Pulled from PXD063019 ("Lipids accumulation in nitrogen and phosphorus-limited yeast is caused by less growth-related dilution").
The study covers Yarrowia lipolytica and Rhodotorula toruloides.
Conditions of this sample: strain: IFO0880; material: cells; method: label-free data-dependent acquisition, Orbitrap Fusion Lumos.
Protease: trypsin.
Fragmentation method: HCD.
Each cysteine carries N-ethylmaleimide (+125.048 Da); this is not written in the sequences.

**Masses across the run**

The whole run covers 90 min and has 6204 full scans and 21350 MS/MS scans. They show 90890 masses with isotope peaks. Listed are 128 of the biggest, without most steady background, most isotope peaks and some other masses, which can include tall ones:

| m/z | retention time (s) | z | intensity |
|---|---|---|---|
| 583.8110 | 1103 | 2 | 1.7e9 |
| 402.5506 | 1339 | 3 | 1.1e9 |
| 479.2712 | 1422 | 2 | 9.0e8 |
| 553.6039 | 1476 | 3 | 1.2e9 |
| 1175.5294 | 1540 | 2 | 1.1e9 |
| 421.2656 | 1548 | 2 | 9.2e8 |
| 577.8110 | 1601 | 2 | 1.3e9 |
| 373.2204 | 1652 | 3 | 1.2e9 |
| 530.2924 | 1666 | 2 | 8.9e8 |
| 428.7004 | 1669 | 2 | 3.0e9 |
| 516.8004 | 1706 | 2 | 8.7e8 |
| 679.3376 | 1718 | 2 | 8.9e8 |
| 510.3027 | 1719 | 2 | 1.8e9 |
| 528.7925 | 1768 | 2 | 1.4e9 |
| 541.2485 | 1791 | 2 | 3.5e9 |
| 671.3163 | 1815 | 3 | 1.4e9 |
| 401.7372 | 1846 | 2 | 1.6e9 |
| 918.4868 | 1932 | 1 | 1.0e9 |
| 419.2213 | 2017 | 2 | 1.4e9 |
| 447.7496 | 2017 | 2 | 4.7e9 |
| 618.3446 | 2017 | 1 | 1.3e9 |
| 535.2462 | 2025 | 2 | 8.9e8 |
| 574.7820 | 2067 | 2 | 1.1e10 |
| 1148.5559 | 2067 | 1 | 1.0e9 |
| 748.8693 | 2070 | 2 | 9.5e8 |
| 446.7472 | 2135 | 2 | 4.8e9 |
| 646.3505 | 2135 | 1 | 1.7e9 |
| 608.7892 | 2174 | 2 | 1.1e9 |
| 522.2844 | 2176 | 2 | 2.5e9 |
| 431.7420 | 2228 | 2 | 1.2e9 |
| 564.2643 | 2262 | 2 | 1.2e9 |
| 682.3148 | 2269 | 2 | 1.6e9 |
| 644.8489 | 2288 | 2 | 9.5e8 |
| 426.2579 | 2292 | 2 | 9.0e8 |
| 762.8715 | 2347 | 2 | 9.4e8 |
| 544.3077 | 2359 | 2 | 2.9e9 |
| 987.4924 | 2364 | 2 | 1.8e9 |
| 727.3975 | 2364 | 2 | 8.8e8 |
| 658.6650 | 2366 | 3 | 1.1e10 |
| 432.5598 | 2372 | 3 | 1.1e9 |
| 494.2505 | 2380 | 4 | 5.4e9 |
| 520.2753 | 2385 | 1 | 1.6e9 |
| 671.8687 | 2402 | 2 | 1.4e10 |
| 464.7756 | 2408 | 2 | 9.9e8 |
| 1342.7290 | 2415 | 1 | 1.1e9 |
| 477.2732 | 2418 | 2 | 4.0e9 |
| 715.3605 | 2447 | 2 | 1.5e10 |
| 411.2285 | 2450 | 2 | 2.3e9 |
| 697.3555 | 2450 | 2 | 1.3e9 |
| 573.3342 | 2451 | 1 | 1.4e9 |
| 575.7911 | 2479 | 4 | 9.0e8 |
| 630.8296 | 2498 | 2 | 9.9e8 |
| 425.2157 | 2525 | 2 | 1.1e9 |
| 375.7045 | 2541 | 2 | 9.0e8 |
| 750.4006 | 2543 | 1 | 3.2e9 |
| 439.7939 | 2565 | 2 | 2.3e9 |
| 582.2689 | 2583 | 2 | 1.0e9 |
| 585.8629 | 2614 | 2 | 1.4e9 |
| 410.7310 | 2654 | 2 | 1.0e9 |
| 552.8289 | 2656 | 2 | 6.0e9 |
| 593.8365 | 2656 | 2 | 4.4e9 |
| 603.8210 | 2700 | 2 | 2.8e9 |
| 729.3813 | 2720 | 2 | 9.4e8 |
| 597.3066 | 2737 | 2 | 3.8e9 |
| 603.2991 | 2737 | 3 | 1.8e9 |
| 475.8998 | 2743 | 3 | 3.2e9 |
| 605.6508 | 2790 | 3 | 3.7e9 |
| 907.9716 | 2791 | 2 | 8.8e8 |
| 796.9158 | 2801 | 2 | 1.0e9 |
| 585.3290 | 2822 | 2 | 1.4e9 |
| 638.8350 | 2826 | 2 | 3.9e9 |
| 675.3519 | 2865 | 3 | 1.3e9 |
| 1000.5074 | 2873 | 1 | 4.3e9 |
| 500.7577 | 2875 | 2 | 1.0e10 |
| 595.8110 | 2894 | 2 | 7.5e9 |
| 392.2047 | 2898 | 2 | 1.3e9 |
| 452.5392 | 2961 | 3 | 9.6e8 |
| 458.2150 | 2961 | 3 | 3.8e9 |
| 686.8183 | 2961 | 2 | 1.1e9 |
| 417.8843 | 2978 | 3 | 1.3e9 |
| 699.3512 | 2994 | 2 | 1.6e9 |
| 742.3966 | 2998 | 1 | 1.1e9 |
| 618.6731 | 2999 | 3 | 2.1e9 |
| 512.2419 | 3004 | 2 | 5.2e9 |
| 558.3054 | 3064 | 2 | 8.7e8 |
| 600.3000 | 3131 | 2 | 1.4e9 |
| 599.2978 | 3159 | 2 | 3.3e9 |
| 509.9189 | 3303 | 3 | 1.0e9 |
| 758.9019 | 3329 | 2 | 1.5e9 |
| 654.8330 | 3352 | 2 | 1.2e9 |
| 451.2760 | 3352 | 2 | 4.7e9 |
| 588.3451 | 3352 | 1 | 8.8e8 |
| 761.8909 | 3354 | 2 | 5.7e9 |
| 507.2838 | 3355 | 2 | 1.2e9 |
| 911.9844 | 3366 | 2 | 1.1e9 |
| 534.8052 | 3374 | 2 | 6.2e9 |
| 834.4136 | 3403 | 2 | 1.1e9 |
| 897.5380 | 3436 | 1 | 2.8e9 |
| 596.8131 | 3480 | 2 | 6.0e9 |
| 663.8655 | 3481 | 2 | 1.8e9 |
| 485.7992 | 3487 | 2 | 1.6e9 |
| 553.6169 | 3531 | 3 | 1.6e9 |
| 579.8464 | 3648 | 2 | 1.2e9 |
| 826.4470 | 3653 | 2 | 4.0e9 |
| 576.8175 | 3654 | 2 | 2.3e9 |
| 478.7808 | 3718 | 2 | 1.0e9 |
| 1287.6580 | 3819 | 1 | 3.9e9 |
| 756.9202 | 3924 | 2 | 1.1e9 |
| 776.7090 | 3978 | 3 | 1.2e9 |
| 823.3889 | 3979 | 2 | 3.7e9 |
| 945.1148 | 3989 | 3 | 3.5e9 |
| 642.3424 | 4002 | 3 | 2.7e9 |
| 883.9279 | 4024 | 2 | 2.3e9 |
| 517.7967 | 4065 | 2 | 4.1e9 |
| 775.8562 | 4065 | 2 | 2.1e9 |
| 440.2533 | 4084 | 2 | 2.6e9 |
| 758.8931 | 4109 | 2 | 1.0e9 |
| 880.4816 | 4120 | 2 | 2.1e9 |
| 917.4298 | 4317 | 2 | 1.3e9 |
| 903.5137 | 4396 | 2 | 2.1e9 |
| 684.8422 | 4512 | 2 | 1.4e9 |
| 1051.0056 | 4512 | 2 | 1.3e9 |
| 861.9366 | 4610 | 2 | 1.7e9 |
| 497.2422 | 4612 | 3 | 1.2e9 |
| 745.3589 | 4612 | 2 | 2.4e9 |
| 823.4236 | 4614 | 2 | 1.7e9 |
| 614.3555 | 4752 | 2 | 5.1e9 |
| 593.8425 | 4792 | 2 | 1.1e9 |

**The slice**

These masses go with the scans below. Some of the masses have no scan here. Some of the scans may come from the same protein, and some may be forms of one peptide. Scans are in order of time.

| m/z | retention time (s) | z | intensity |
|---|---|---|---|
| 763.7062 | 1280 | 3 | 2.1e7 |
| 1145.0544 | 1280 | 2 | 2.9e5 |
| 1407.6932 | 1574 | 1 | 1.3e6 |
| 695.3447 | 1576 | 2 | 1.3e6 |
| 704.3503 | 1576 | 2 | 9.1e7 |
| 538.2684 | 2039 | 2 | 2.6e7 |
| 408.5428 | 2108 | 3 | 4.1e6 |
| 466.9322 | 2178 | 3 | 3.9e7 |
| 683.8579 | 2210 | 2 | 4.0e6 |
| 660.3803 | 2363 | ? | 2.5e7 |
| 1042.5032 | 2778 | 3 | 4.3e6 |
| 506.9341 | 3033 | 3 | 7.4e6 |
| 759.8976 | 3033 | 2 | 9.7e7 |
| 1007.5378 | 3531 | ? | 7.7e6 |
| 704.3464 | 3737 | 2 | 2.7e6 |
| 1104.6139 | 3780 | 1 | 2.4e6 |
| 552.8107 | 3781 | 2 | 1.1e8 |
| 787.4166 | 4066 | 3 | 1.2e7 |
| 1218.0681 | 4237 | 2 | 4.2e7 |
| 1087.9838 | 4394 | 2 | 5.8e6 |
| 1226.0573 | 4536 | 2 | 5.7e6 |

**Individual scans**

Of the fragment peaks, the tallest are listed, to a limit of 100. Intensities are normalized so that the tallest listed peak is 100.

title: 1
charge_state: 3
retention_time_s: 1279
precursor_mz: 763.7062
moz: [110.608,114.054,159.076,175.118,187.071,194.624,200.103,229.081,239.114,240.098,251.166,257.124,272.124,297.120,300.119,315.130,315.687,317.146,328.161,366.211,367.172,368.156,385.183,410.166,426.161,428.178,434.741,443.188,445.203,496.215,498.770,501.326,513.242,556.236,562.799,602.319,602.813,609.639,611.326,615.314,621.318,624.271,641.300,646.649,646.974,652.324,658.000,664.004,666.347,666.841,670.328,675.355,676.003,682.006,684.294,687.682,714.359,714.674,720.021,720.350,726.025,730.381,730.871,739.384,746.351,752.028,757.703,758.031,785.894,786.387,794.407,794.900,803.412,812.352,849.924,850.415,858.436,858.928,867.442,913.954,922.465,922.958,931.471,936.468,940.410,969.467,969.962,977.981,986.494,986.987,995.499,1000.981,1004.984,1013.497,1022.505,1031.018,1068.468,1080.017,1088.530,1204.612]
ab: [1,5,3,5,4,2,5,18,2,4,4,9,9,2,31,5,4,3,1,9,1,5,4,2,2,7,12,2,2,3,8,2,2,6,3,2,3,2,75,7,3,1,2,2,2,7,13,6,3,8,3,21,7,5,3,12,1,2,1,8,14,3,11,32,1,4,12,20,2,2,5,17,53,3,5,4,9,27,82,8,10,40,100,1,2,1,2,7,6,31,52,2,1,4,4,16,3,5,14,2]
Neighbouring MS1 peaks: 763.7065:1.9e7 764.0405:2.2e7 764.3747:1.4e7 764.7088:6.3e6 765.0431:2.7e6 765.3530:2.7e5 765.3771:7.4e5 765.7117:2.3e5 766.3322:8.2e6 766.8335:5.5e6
Top hit: (+42.01)-ADAQQQQQQPQQHTELGRR
Conf.: high
From: Mind kinetochore complex component Nnf1 (AAT19DRAFT_9393, A0A2T0A223)
What each peak is: b1 (114.054), int DA-28 (159.076), y1 (175.118), int DA (187.071), y3(2+) (194.624), int AQ (200.103), b2 (229.081), int HT (239.114), y4(2+) (251.166), int QQ (257.124), a3 (272.124), b3 (300.119), int DAQ (315.130), y5(2+) (315.687), int AQQ (328.161), y6(2+) (366.211), int QHT (367.172), int HTE (368.156), int QQQ (385.183), b4-18 (410.166), b4 (428.178), y7(2+) (434.741), int DAQQ (443.188), int QHTE (496.215), y8(2+) (498.770), y4 (501.326), int QQQQ (513.242), b5 (556.236), y9(2+) (562.799), y10-18(2+) (602.319), y10-17(2+) (602.813), y10(2+) (611.326), y16(3+) (664.004), y11-18(2+) (666.347), y11-17(2+) (666.841), y11(2+) (675.355), b6 (684.294), y17(3+) (687.682), y18(3+) (726.025), y12-18(2+) (730.381), y12-17(2+) (730.871), y12(2+) (739.384), precursor-18(3+) (757.703), precursor-17(3+) (758.031), y13-18(2+) (794.407), y13-17(2+) (794.900), y13(2+) (803.412), b7 (812.352), y14-18(2+) (858.436), y14-17(2+) (858.928), y14(2+) (867.442), y15-18(2+) (922.465), y15-17(2+) (922.958), y15(2+) (931.471), b8 (940.410), y16-18(2+) (986.494), y16-17(2+) (986.987), y16(2+) (995.499), y17-17(2+) (1022.505), y17(2+) (1031.018), b9 (1068.468), y18-17(2+) (1080.017), y18(2+) (1088.530), y10-17 (1204.612)

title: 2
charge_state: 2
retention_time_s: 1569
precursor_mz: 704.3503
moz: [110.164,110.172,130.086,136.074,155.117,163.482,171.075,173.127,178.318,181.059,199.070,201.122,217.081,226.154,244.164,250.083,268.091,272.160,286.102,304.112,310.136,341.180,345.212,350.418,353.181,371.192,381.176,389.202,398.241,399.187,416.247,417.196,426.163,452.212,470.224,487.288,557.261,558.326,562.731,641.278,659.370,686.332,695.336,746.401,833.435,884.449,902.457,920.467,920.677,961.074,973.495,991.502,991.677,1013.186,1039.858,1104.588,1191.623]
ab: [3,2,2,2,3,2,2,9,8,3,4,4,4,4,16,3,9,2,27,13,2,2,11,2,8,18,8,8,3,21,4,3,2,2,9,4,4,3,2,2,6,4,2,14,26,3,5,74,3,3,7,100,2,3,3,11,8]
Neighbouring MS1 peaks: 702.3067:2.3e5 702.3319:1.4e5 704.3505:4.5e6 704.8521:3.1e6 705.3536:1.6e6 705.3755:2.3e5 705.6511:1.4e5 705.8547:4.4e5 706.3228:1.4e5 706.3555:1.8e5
Top hit: ESSIASSSTAAATPK
Conf.: high
From: Citrate synthase (FGENESH: predicted gene_15.240, A0A0K3CQ20)
What each peak is: y1-17 (130.086), int SI-28 (173.127), b2-18 (199.070), int SI (201.122), b2 (217.081), y2-18 (226.154), y2 (244.164), int SIA (272.160), b3-18 (286.102), b3 (304.112), int AATP (341.180), y3 (345.212), a4 (389.202), y4-18 (398.241), b4-18 (399.187), y4 (416.247), b4 (417.196), b5-18 (470.224), y5 (487.288), b6-18 (557.261), y6 (558.326), y7 (659.370), precursor-18(2+) (695.336), y8 (746.401), y9 (833.435), y10-18 (902.457), y10 (920.467), y11-18 (973.495), y11 (991.502), y12 (1104.588), y13 (1191.623)

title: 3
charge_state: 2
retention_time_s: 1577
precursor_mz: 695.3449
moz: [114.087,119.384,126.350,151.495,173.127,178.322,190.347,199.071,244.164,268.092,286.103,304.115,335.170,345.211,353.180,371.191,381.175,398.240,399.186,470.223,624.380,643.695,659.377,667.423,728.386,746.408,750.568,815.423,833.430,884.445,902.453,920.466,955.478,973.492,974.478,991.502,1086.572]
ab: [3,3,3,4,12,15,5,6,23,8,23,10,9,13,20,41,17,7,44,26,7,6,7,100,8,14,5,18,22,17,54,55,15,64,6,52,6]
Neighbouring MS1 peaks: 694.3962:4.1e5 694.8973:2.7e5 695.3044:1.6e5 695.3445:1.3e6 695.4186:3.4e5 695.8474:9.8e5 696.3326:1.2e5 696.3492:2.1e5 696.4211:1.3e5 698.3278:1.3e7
Against scan 2, the neutral mass is about 18.01 Da lighter. The peaks in common include scan 2's y2, y3, y7, y8, y9, y10 and y11. Moved by the same mass: that scan's b2 to 199.071, b3 to 286.103, b4 to 399.186.
Top hit: (-18.01)-ESSIASSSTAAATPK
Conf.: medium
From: Citrate synthase (FGENESH: predicted gene_15.240, A0A0K3CQ20), if the peptide is right
What each peak is: b2 (199.071), y2 (244.164), b3-18 (268.092), b3 (286.103), y3 (345.211), a4 (371.191), b4-18 (381.175), y4-18 (398.240), b4 (399.186), b5 (470.223), y7 (659.377), y8-18 (728.386), y8 (746.408), y9-18 (815.423), y9 (833.430), y10-18 (902.453), y10 (920.466), y11-18 (973.492), y11-17 (974.478), y11 (991.502), y12-18 (1086.572)

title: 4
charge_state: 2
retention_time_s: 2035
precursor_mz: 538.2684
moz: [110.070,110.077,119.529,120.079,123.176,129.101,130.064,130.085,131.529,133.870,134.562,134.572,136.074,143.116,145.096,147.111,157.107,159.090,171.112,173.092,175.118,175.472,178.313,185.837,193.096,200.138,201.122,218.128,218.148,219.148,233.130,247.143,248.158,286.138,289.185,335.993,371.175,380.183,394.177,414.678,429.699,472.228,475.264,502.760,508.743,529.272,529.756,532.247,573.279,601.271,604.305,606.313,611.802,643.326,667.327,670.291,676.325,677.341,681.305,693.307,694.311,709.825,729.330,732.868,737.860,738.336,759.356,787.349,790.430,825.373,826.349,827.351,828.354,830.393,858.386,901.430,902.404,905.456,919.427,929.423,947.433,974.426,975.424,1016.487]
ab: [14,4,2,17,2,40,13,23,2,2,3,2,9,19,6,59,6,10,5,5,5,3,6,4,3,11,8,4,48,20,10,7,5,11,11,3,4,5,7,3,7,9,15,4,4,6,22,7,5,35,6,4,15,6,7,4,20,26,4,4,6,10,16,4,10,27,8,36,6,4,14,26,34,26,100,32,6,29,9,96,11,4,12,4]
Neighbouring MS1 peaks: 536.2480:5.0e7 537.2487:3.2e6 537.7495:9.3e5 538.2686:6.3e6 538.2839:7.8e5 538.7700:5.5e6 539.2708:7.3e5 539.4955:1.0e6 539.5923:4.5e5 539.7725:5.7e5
Top hit: RWEEWAAK
Conf.: high
From: BY PROTMAP: gi|472584522|gb|EMS22108.1| thiamin pyrophosphokinase-related protein [Rhodosporidium toruloides NP11] gi|647399371|emb|CDR43997.1| RHTO0S08e09120g1_1 [Rhodosporidium toruloides] (FGENESH: predicted gene_5.620, A0A0K3CBT5)
What each peak is: y1-18 (129.101), y1-17 (130.085), y1 (147.111), imm. W (159.090), y2-18 (200.138), y2-17 (201.122), y2 (218.148), y3 (289.185), b5(2+) (394.177), b6(2+) (429.699), b3 (472.228), y4 (475.264), precursor-17(2+) (529.756), a4 (573.279), b4 (601.271), y5 (604.305), a5 (759.356), b5 (787.349), a6 (830.393), b6 (858.386), a7 (901.430), y7-17 (902.404), y7 (919.427), b7 (929.423)

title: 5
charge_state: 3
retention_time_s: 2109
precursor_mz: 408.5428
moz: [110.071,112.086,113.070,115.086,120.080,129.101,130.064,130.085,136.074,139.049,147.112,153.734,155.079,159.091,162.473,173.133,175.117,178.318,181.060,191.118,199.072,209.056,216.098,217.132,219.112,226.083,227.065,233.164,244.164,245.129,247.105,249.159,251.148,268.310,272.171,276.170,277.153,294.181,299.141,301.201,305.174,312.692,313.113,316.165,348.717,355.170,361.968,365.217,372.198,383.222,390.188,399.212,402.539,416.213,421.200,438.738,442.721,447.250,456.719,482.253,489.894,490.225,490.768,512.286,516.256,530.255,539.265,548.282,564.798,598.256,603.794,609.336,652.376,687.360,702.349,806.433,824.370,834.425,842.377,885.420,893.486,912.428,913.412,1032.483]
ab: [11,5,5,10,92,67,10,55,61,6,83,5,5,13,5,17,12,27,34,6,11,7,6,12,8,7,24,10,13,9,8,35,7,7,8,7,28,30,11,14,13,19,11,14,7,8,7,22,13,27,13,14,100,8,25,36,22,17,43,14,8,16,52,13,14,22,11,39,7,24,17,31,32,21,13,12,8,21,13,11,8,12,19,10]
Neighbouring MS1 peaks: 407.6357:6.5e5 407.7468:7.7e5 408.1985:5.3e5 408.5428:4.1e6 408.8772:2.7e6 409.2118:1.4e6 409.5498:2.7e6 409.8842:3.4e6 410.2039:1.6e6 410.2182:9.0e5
Top hit: QDSQRPFAFK
Conf.: high
From: BY PROTMAP: gi|472586741|gb|EMS24260.1| zinc finger, C2H5-type domain containing protein [Rhodosporidium toruloides NP11] gi|647398155|emb|CDR41782.1| RHTO0S06e06194g1_1 [Rhodosporidium toruloides] (FGENESH: predicted gene_3.430, A0A0K3CB52)
What each peak is: imm. R-17 (112.086), imm. F (120.080), y1-18 (129.101), y1-17 (130.085), y1 (147.112), int FA-28 (191.118), a2 (216.098), int PF-28 (217.132), int FA (219.112), b2-18 (226.083), b2-17 (227.065), int PF (245.129), y2-18 (276.170), y2-17 (277.153), y2 (294.181), b5-18(2+) (299.141), y5(2+) (305.174), b3-18 (313.113), int PFA (316.165), y3 (365.217), int SQR (372.198), y6(2+) (383.222), precursor-18(3+) (402.539), b7-18(2+) (421.200), y7-17(2+) (438.738), y7(2+) (447.250), b8-18(2+) (456.719), y8-17(2+) (482.253), y8(2+) (490.768), y4 (512.286), b9-18(2+) (530.255), b9(2+) (539.265), y9(2+) (548.282), b5-17 (598.256), y5 (609.336), b7-17 (842.377), y7 (893.486), b8-18 (912.428), b8-17 (913.412)

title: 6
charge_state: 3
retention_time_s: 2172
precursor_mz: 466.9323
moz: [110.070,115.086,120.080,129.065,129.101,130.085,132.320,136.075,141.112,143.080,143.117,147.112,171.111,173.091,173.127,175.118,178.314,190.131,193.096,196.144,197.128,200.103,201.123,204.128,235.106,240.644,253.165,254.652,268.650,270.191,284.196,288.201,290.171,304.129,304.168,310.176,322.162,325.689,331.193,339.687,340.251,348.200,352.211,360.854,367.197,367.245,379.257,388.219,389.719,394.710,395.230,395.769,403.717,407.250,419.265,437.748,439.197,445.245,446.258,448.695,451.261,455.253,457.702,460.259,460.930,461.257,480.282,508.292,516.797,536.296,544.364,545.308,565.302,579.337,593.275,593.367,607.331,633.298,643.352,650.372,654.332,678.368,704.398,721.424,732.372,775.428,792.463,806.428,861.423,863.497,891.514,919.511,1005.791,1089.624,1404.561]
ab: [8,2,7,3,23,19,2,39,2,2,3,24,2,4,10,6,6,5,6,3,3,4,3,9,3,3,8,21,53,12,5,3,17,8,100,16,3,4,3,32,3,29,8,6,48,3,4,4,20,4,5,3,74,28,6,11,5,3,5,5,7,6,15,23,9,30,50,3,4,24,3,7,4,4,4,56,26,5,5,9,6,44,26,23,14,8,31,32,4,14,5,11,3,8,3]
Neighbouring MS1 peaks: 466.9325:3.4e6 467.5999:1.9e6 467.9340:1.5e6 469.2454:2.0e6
Top hit: LRHEAAQLLGYK
Conf.: high
From: BY PROTMAP: gi|342319282|gb|EGU11231.1| Metallopeptidase MepB [Rhodotorula glutinis ATCC 204091] (FGENESH: predicted gene_1.795, A0A0K3C5I1)
What each peak is: imm. H (110.070), int AA-28 (115.086), y1-18 (129.101), y1-17 (130.085), imm. Y (136.075), int AA (143.080), int LG-28 (143.117), y1 (147.112), int LG (171.111), int AQ (200.103), b3(2+) (204.128), y4(2+) (240.644), b2-17 (253.165), b4(2+) (268.650), b2 (270.191), int LLG (284.196), b5(2+) (304.168), y2 (310.176), b6(2+) (339.687), y3 (367.197), a3 (379.257), y7-17(2+) (388.219), b7-18(2+) (394.710), b7(2+) (403.717), b3 (407.250), b8(2+) (460.259), precursor-18(3+) (460.930), precursor-17(3+) (461.257), y4 (480.282), b9-17(2+) (508.292), b9(2+) (516.797), b4 (536.296), b10(2+) (545.308), y10(2+) (565.302), a5 (579.337), y5 (593.367), b5 (607.331), y11(2+) (643.352), a6 (650.372), b6 (678.368), y6-17 (704.398), y6 (721.424), y7-17 (775.428), y7 (792.463), b7 (806.428), y8 (863.497), a8 (891.514), b8 (919.511), b10 (1089.624)

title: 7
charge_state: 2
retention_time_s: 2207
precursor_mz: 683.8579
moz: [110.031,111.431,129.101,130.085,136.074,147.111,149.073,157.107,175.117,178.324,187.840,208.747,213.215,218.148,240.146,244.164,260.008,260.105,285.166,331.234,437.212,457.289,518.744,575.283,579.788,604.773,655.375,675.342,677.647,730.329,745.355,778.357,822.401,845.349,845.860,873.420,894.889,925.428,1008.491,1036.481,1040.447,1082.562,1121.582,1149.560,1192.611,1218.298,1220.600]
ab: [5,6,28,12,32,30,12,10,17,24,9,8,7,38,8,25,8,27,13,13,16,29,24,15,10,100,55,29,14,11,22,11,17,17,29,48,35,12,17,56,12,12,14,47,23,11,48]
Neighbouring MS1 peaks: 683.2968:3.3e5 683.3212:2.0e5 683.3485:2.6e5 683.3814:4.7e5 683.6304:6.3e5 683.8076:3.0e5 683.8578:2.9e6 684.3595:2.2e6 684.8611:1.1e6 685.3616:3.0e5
Top hit: RQPFSEQYLAK
Conf.: fairly high
From: Citrate synthase (FGENESH: predicted gene_15.240, A0A0K3CQ20)
What each peak is: y1-18 (129.101), y1-17 (130.085), imm. Y (136.074), y1 (147.111), y2 (218.148), b2 (285.166), y3 (331.234), b7(2+) (437.212), b8(2+) (518.744), b9(2+) (575.283), precursor-17(2+) (675.342), b6 (745.355), b7 (873.420), a8 (1008.491), b8 (1036.481), y9 (1082.562), b9 (1149.560), y10-18 (1192.611), b10 (1220.600)

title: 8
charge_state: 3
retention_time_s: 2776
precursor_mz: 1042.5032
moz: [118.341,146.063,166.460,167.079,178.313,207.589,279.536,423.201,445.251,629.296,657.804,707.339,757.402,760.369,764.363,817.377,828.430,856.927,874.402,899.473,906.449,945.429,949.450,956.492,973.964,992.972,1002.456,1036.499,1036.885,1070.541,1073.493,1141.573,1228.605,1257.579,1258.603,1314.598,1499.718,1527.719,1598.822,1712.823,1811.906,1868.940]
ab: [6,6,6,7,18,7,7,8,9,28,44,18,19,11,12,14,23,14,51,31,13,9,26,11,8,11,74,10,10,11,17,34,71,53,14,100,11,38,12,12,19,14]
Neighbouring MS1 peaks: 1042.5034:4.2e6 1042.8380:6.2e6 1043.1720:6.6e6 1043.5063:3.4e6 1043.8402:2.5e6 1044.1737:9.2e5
Top hit: RMVELQAAGGGASPSSVGGVGPSAGAGGGEEAAQR
Conf.: high
From: BY PROTMAP: gi|472588478|gb|EMS25950.1| programmed cell death protein 5 [Rhodosporidium toruloides NP11] gi|647396270|emb|CDR38294.1| RHTO0S03e07800g1_1 [Rhodosporidium toruloides] (FGENESH: predicted gene_1.546, A0A0K3C860)
What each peak is: y4 (445.251), y14(2+) (629.296), y15(2+) (657.804), y16(2+) (707.339), b6 (757.402), y7 (760.369), y18(2+) (764.363), y8 (817.377), b7 (828.430), b19(2+) (856.927), y9 (874.402), b8 (899.473), b20(2+) (906.449), y10 (945.429), y22(2+) (949.450), b9 (956.492), y23(2+) (992.972), y11 (1002.456), precursor-18(3+) (1036.499), b11 (1070.541), y12 (1073.493), b12 (1141.573), b13 (1228.605), y14 (1257.579), y15 (1314.598), b16 (1499.718), y18 (1527.719), b19 (1712.823), b20 (1811.906), b21 (1868.940)

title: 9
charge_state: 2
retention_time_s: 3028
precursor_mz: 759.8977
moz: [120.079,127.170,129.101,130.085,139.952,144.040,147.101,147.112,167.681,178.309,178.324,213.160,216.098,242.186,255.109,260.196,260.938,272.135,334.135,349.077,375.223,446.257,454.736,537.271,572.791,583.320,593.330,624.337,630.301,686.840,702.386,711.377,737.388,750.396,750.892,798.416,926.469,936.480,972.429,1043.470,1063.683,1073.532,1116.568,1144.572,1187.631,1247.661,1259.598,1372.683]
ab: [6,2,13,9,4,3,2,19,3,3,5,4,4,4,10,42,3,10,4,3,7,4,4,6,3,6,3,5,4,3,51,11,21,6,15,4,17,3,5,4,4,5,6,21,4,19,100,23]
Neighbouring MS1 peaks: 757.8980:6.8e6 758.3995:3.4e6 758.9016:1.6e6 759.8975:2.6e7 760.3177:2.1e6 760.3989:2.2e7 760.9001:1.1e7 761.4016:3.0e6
Top hit: DRPTIQSQFADLK
Conf.: high
From: RHTO0S09e04742g1_1 (RHTO0S_09e04742g, A0A061B4R0)
What each peak is: imm. F (120.079), y1-18 (129.101), y1-17 (130.085), y1 (147.112), int QS (216.098), y2-18 (242.186), b2-17 (255.109), y2 (260.196), b2 (272.135), y3 (375.223), y4 (446.257), b8-18(2+) (454.736), b9(2+) (537.271), b10(2+) (572.791), b5 (583.320), y5 (593.330), y11(2+) (624.337), b11(2+) (630.301), b12(2+) (686.840), y12(2+) (702.386), b6 (711.377), precursor-18(2+) (750.892), b7 (798.416), b8 (926.469), y8 (936.480), b9 (1073.532), b10 (1144.572), y11 (1247.661), b11 (1259.598), b12 (1372.683)

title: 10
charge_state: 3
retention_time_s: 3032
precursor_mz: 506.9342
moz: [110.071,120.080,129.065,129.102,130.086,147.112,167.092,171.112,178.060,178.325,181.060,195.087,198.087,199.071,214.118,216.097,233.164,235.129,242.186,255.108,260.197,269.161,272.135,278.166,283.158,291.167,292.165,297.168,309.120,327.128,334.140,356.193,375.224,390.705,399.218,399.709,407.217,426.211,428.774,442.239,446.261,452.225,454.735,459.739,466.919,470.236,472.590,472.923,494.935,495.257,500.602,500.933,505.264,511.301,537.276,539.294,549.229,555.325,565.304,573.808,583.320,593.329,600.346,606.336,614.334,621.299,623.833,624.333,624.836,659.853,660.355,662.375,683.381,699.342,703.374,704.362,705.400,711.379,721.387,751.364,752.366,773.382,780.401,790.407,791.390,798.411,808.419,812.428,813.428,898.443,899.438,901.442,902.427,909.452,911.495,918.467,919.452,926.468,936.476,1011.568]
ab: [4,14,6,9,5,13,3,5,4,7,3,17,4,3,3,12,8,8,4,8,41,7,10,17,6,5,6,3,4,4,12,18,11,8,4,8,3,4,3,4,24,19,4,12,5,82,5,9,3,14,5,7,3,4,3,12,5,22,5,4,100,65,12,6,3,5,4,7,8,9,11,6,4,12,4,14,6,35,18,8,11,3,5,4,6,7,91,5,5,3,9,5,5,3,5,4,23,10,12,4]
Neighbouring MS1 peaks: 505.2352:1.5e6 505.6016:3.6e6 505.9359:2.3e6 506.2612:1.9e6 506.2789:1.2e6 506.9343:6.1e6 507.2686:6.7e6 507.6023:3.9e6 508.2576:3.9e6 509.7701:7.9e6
Same neutral mass as scan 9, in a different charge state and at about the same time. Shared peaks include that scan's b9(2+), y1, y2, y3, y4, y5, y8 and y11(2+).
Top hit: DRPTIQSQFADLK
Conf.: high
From: RHTO0S09e04742g1_1 (RHTO0S_09e04742g, A0A061B4R0)
What each peak is: imm. F (120.080), y1-18 (129.102), y1-17 (130.086), y1 (147.112), int QS-18 (198.087), int QS (216.097), y2-18 (242.186), b2-17 (255.108), y2 (260.197), b2 (272.135), b5-18(2+) (283.158), b5(2+) (292.165), y5(2+) (297.168), int FAD (334.140), b6(2+) (356.193), y3 (375.224), b7-18(2+) (390.705), b7(2+) (399.709), a4 (442.239), y4 (446.261), b4-18 (452.225), b8-18(2+) (454.735), y8-18(2+) (459.739), b4 (470.236), precursor-18(3+) (500.933), b9(2+) (537.276), a5 (555.325), b5-18 (565.304), b5 (583.320), y5 (593.329), b11-18(2+) (621.299), y11(2+) (624.333), y11(2+) M+1 (624.836), a6 (683.381), y6-18 (703.374), y6-17 (704.362), b6 (711.379), y6 (721.387), b7-18 (780.401), y7-18 (790.407), y7-17 (791.390), b7 (798.411), y7 (808.419), y8-18 (918.467), y8-17 (919.452), b8 (926.468), y8 (936.476)

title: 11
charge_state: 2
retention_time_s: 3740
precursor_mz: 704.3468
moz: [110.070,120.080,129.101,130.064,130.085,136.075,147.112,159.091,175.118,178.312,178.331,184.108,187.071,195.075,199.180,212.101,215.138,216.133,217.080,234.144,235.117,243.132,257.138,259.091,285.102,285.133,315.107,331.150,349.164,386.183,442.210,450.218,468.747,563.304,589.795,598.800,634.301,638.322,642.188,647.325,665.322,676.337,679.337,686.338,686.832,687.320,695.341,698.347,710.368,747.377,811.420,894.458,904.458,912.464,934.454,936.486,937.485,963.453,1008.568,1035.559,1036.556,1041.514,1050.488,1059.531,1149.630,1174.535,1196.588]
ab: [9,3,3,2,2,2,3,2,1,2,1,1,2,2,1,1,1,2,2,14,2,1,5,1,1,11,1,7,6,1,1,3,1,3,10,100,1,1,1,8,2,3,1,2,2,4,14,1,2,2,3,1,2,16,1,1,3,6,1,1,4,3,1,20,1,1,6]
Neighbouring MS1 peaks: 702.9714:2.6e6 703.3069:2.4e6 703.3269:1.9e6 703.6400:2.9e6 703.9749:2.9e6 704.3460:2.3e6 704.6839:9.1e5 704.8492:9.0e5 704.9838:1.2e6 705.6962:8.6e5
Top hit: unassigned

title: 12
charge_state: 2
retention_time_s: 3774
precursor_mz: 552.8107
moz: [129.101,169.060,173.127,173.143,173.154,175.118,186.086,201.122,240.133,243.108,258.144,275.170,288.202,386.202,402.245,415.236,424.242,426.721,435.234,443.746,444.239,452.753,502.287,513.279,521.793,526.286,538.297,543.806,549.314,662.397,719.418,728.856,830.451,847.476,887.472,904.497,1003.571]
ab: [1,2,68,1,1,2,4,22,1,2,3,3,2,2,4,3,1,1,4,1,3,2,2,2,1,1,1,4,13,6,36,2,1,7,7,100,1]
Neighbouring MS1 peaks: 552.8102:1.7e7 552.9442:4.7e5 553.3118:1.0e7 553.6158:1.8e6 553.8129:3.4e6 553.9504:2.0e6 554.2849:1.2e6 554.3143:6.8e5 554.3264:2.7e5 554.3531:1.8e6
Top hit: TVGQGLFNLR
Conf.: high
From: BY PROTMAP: gi|342319282|gb|EGU11231.1| Metallopeptidase MepB [Rhodotorula glutinis ATCC 204091] (FGENESH: predicted gene_1.795, A0A0K3C5I1)
What each peak is: a2 (173.127), y1 (175.118), int GQ (186.086), b2 (201.122), b3-18 (240.133), int GQG (243.108), b3 (258.144), y2 (288.202), b4 (386.202), y3 (402.245), y7(2+) (424.242), y8-17(2+) (444.239), y8(2+) (452.753), y9(2+) (502.287), b6-18 (538.297), precursor-18(2+) (543.806), y4 (549.314), y5 (662.397), y6 (719.418), y7-17 (830.451), y7 (847.476), y8-17 (887.472), y8 (904.497), y9 (1003.571)

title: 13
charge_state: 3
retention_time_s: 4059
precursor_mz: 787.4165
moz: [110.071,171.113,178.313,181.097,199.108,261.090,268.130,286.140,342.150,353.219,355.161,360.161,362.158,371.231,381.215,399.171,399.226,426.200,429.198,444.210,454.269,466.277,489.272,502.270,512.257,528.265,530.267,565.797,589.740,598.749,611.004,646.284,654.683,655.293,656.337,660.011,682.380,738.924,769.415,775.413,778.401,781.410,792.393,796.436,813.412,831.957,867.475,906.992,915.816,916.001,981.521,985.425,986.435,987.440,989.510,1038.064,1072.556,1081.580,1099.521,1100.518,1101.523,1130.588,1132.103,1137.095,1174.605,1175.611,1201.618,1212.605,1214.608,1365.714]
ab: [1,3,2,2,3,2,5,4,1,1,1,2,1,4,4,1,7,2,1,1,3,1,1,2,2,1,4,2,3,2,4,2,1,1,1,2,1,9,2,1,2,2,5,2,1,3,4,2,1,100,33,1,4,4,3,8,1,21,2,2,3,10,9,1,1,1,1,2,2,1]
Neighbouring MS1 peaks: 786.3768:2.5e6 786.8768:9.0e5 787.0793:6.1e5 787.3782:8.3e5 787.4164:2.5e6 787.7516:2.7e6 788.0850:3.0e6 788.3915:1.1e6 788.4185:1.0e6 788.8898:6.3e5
Top hit: PTSIMPAADLSTYPRPPVPPPR
Conf.: high
From: BY PROTMAP: gi|342319282|gb|EGU11231.1| Metallopeptidase MepB [Rhodotorula glutinis ATCC 204091] (FGENESH: predicted gene_1.795, A0A0K3C5I1)
What each peak is: a2 (171.113), b2-18 (181.097), b2 (199.108), b3-18 (268.130), b3 (286.140), int PAAD (355.161), a4 (371.231), b4-18 (381.215), b4 (399.226), y4 (466.277), a5 (502.270), b5-18 (512.257), b5 (530.267), y12(2+) (682.380), y13(2+) (738.924), y14(2+) (796.436), y15(2+) (831.957), y16(2+) (867.475), y17-18(2+) (906.992), y17(2+) (916.001), y18(2+) (981.521), y19(2+) (1038.064), y20(2+) (1081.580), y21(2+) (1132.103)

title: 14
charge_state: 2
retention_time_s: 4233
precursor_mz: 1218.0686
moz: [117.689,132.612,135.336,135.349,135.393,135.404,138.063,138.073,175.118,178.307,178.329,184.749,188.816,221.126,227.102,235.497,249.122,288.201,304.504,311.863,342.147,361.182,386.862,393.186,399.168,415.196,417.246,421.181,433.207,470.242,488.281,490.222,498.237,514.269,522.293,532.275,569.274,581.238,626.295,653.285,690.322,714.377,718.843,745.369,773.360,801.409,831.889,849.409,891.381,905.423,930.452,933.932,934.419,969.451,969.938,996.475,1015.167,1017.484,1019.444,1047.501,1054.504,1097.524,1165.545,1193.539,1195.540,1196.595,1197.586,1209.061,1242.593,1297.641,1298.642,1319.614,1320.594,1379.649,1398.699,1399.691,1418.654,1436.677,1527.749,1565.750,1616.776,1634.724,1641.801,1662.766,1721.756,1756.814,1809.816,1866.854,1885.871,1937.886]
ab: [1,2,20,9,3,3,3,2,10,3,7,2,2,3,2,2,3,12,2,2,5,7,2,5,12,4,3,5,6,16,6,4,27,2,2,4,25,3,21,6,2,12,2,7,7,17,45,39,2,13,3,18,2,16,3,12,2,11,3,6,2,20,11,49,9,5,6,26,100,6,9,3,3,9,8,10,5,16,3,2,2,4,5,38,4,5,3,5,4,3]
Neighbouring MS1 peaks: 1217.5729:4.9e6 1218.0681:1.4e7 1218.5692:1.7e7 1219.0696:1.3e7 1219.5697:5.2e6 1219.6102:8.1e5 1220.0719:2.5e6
Top hit: CIGVAGFPEGHPQSESPEAEIR
Conf.: high
From: RHTO0S01e17216g1_1 (RHTO0S_01e17216g, A0A061AF75)
What each peak is: y1 (175.118), int PE (227.102), y2 (288.201), b2 (342.147), b3 (399.168), y3 (417.246), int PEGH (421.181), a4 (470.242), y4 (488.281), b4 (498.237), b5 (569.274), b6 (626.295), y12(2+) (690.322), y6 (714.377), y13(2+) (718.843), a7 (745.369), b7 (773.360), y7 (801.409), y15(2+) (831.889), y16(2+) (905.423), y8 (930.452), y17(2+) (933.932), y18(2+) (969.451), y9 (1017.484), y20(2+) (1047.501), a11 (1165.545), b11 (1193.539), precursor-18(2+) (1209.061), y11 (1242.593), y12 (1379.649), b13 (1418.654), y13 (1436.677), b15 (1634.724), y15 (1662.766), b16 (1721.756), y17 (1866.854), y18 (1937.886)

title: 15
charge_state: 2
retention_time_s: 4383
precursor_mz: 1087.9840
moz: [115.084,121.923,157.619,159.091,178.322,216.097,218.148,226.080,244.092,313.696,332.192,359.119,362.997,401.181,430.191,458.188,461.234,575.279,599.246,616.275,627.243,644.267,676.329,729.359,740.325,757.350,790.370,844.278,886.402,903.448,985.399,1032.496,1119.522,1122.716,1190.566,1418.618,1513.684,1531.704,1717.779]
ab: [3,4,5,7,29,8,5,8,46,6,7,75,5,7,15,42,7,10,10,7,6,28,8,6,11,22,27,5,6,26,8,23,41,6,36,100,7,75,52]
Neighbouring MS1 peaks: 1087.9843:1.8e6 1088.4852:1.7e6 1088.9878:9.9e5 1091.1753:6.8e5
Top hit: NEDVWLCASELNTNENAK
Conf.: high
From: RHTO0S09e04742g1_1 (RHTO0S_09e04742g, A0A061B4R0)
What each peak is: imm. W (159.091), a2 (216.097), y2 (218.148), b2-18 (226.080), b2 (244.092), y3 (332.192), b3 (359.119), int DVW (401.181), a4 (430.191), b4 (458.188), y4 (461.234), y5 (575.279), a5 (616.275), b5-17 (627.243), b5 (644.267), y6 (676.329), a6 (729.359), b6-17 (740.325), b6 (757.350), y7 (790.370), y8 (903.448), b7 (985.399), y9 (1032.496), y10 (1119.522), y11 (1190.566), y12 (1418.618), y13-18 (1513.684), y13 (1531.704), y14 (1717.779)

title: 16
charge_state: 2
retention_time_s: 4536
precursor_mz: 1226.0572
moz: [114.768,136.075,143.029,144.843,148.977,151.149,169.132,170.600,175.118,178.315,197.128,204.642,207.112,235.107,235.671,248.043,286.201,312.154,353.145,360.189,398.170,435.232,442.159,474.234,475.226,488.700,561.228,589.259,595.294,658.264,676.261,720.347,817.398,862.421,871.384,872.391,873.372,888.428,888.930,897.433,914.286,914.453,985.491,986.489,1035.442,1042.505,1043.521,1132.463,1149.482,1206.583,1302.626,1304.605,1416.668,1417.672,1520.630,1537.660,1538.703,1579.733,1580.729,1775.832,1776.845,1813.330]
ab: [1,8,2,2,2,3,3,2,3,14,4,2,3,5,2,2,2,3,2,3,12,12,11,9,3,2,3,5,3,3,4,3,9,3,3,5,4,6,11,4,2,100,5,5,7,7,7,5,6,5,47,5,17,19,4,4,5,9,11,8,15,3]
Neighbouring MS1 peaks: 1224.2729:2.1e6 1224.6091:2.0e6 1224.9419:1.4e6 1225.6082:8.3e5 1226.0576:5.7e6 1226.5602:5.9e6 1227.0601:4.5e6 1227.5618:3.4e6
Top hit: SFYYDPVYNPYGAPPPGMPYR
Conf.: high
From: Wbp11/ELF5/Saf1 N-terminal domain-containing protein (FGENESH: predicted gene_1.495, A0A0K3C4R6)
What each peak is: imm. Y (136.075), int PV-28 (169.132), y1 (175.118), int PV (197.128), a2 (207.112), b2 (235.107), int DPV (312.154), int PVY (360.189), b3 (398.170), y3 (435.232), int YYD (442.159), int PVYN (474.234), b4 (561.228), b5 (676.261), y6 (720.347), y7 (817.398), y16(2+) (888.428), y16(2+) M+1 (888.930), y8-17 (897.433), y8 (914.453), y9 (985.491), y9 M+1 (986.489), b8 (1035.442), y10 (1042.505), b9-17 (1132.463), b9 (1149.482), y12 (1302.626), y13 (1416.668), y13 M+1 (1417.672), b13-17 (1520.630), b13 (1537.660), y14 (1579.733), y14 M+1 (1580.729), y16 (1775.832), y16 M+1 (1776.845)

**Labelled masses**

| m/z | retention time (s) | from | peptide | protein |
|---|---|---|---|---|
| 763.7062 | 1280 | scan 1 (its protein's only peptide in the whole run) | (+42.01)-ADAQQQQQQPQQHTELGRR | Mind kinetochore complex component Nnf1 (A0A2T0A223) (rests on one peptide) |
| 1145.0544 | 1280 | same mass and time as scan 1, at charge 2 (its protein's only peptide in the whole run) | (+42.01)-ADAQQQQQQPQQHTELGRR | Mind kinetochore complex component Nnf1 (A0A2T0A223) (rests on one peptide) |
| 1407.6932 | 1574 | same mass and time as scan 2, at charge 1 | ESSIASSSTAAATPK | Citrate synthase (A0A0K3CQ20) |
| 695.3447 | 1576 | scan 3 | (-18.01)-ESSIASSSTAAATPK (uncertain) | Citrate synthase (A0A0K3CQ20), if the peptide is right |
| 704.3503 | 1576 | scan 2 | ESSIASSSTAAATPK | Citrate synthase (A0A0K3CQ20) |
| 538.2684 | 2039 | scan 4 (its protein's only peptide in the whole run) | RWEEWAAK | BY PROTMAP: gi|472584522|gb|EMS22108.1| thiamin pyrophosphokinase-related protein [Rhodosporidium toruloides NP11] gi|647399371|emb|CDR43997.1| RHTO0S08e09120g1_1 [Rhodosporidium toruloides] (A0A0K3CBT5) (rests on one peptide) |
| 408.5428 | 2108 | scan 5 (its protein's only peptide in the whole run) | QDSQRPFAFK | BY PROTMAP: gi|472586741|gb|EMS24260.1| zinc finger, C2H5-type domain containing protein [Rhodosporidium toruloides NP11] gi|647398155|emb|CDR41782.1| RHTO0S06e06194g1_1 [Rhodosporidium toruloides] (A0A0K3CB52) (rests on one peptide) |
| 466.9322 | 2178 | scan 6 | LRHEAAQLLGYK | BY PROTMAP: gi|342319282|gb|EGU11231.1| Metallopeptidase MepB [Rhodotorula glutinis ATCC 204091] (A0A0K3C5I1) |
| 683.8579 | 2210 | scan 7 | RQPFSEQYLAK | Citrate synthase (A0A0K3CQ20) |
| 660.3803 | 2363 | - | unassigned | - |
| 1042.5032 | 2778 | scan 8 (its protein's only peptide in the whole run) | RMVELQAAGGGASPSSVGGVGPSAGAGGGEEAAQR | BY PROTMAP: gi|472588478|gb|EMS25950.1| programmed cell death protein 5 [Rhodosporidium toruloides NP11] gi|647396270|emb|CDR38294.1| RHTO0S03e07800g1_1 [Rhodosporidium toruloides] (A0A0K3C860) (rests on one peptide) |
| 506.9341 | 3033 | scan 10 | DRPTIQSQFADLK | RHTO0S09e04742g1_1 (A0A061B4R0) |
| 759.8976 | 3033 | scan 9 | DRPTIQSQFADLK | RHTO0S09e04742g1_1 (A0A061B4R0) |
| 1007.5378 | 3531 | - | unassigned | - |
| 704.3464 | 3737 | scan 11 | unassigned | - |
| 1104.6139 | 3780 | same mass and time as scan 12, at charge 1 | TVGQGLFNLR | BY PROTMAP: gi|342319282|gb|EGU11231.1| Metallopeptidase MepB [Rhodotorula glutinis ATCC 204091] (A0A0K3C5I1) |
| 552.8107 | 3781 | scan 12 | TVGQGLFNLR | BY PROTMAP: gi|342319282|gb|EGU11231.1| Metallopeptidase MepB [Rhodotorula glutinis ATCC 204091] (A0A0K3C5I1) |
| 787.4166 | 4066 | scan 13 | PTSIMPAADLSTYPRPPVPPPR | BY PROTMAP: gi|342319282|gb|EGU11231.1| Metallopeptidase MepB [Rhodotorula glutinis ATCC 204091] (A0A0K3C5I1) |
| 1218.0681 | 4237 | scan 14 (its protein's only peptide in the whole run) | CIGVAGFPEGHPQSESPEAEIR | RHTO0S01e17216g1_1 (A0A061AF75) (rests on one peptide) |
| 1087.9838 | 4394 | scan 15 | NEDVWLCASELNTNENAK | RHTO0S09e04742g1_1 (A0A061B4R0) |
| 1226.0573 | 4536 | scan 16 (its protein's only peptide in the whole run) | SFYYDPVYNPYGAPPPGMPYR | Wbp11/ELF5/Saf1 N-terminal domain-containing protein (A0A0K3C4R6) (rests on one peptide) |

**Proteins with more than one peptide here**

- Scans 2 and 7: 2 peptides of Citrate synthase (FGENESH: predicted gene_15.240, A0A0K3CQ20). These scans cover residues 652-662 and 1174-1188 of its 1563 residues. Scan 3 may belong here too.
- Scans 6, 12 and 13: 3 peptides of BY PROTMAP: gi|342319282|gb|EGU11231.1| Metallopeptidase MepB [Rhodotorula glutinis ATCC 204091] (FGENESH: predicted gene_1.795, A0A0K3C5I1). These scans cover residues 59-80, 322-333 and 613-622 of its 1268 residues.
- Scans 9, 10 and 15: 2 peptides of RHTO0S09e04742g1_1 (RHTO0S_09e04742g, A0A061B4R0). These scans cover residues 118-130 and 307-324 of its 906 residues.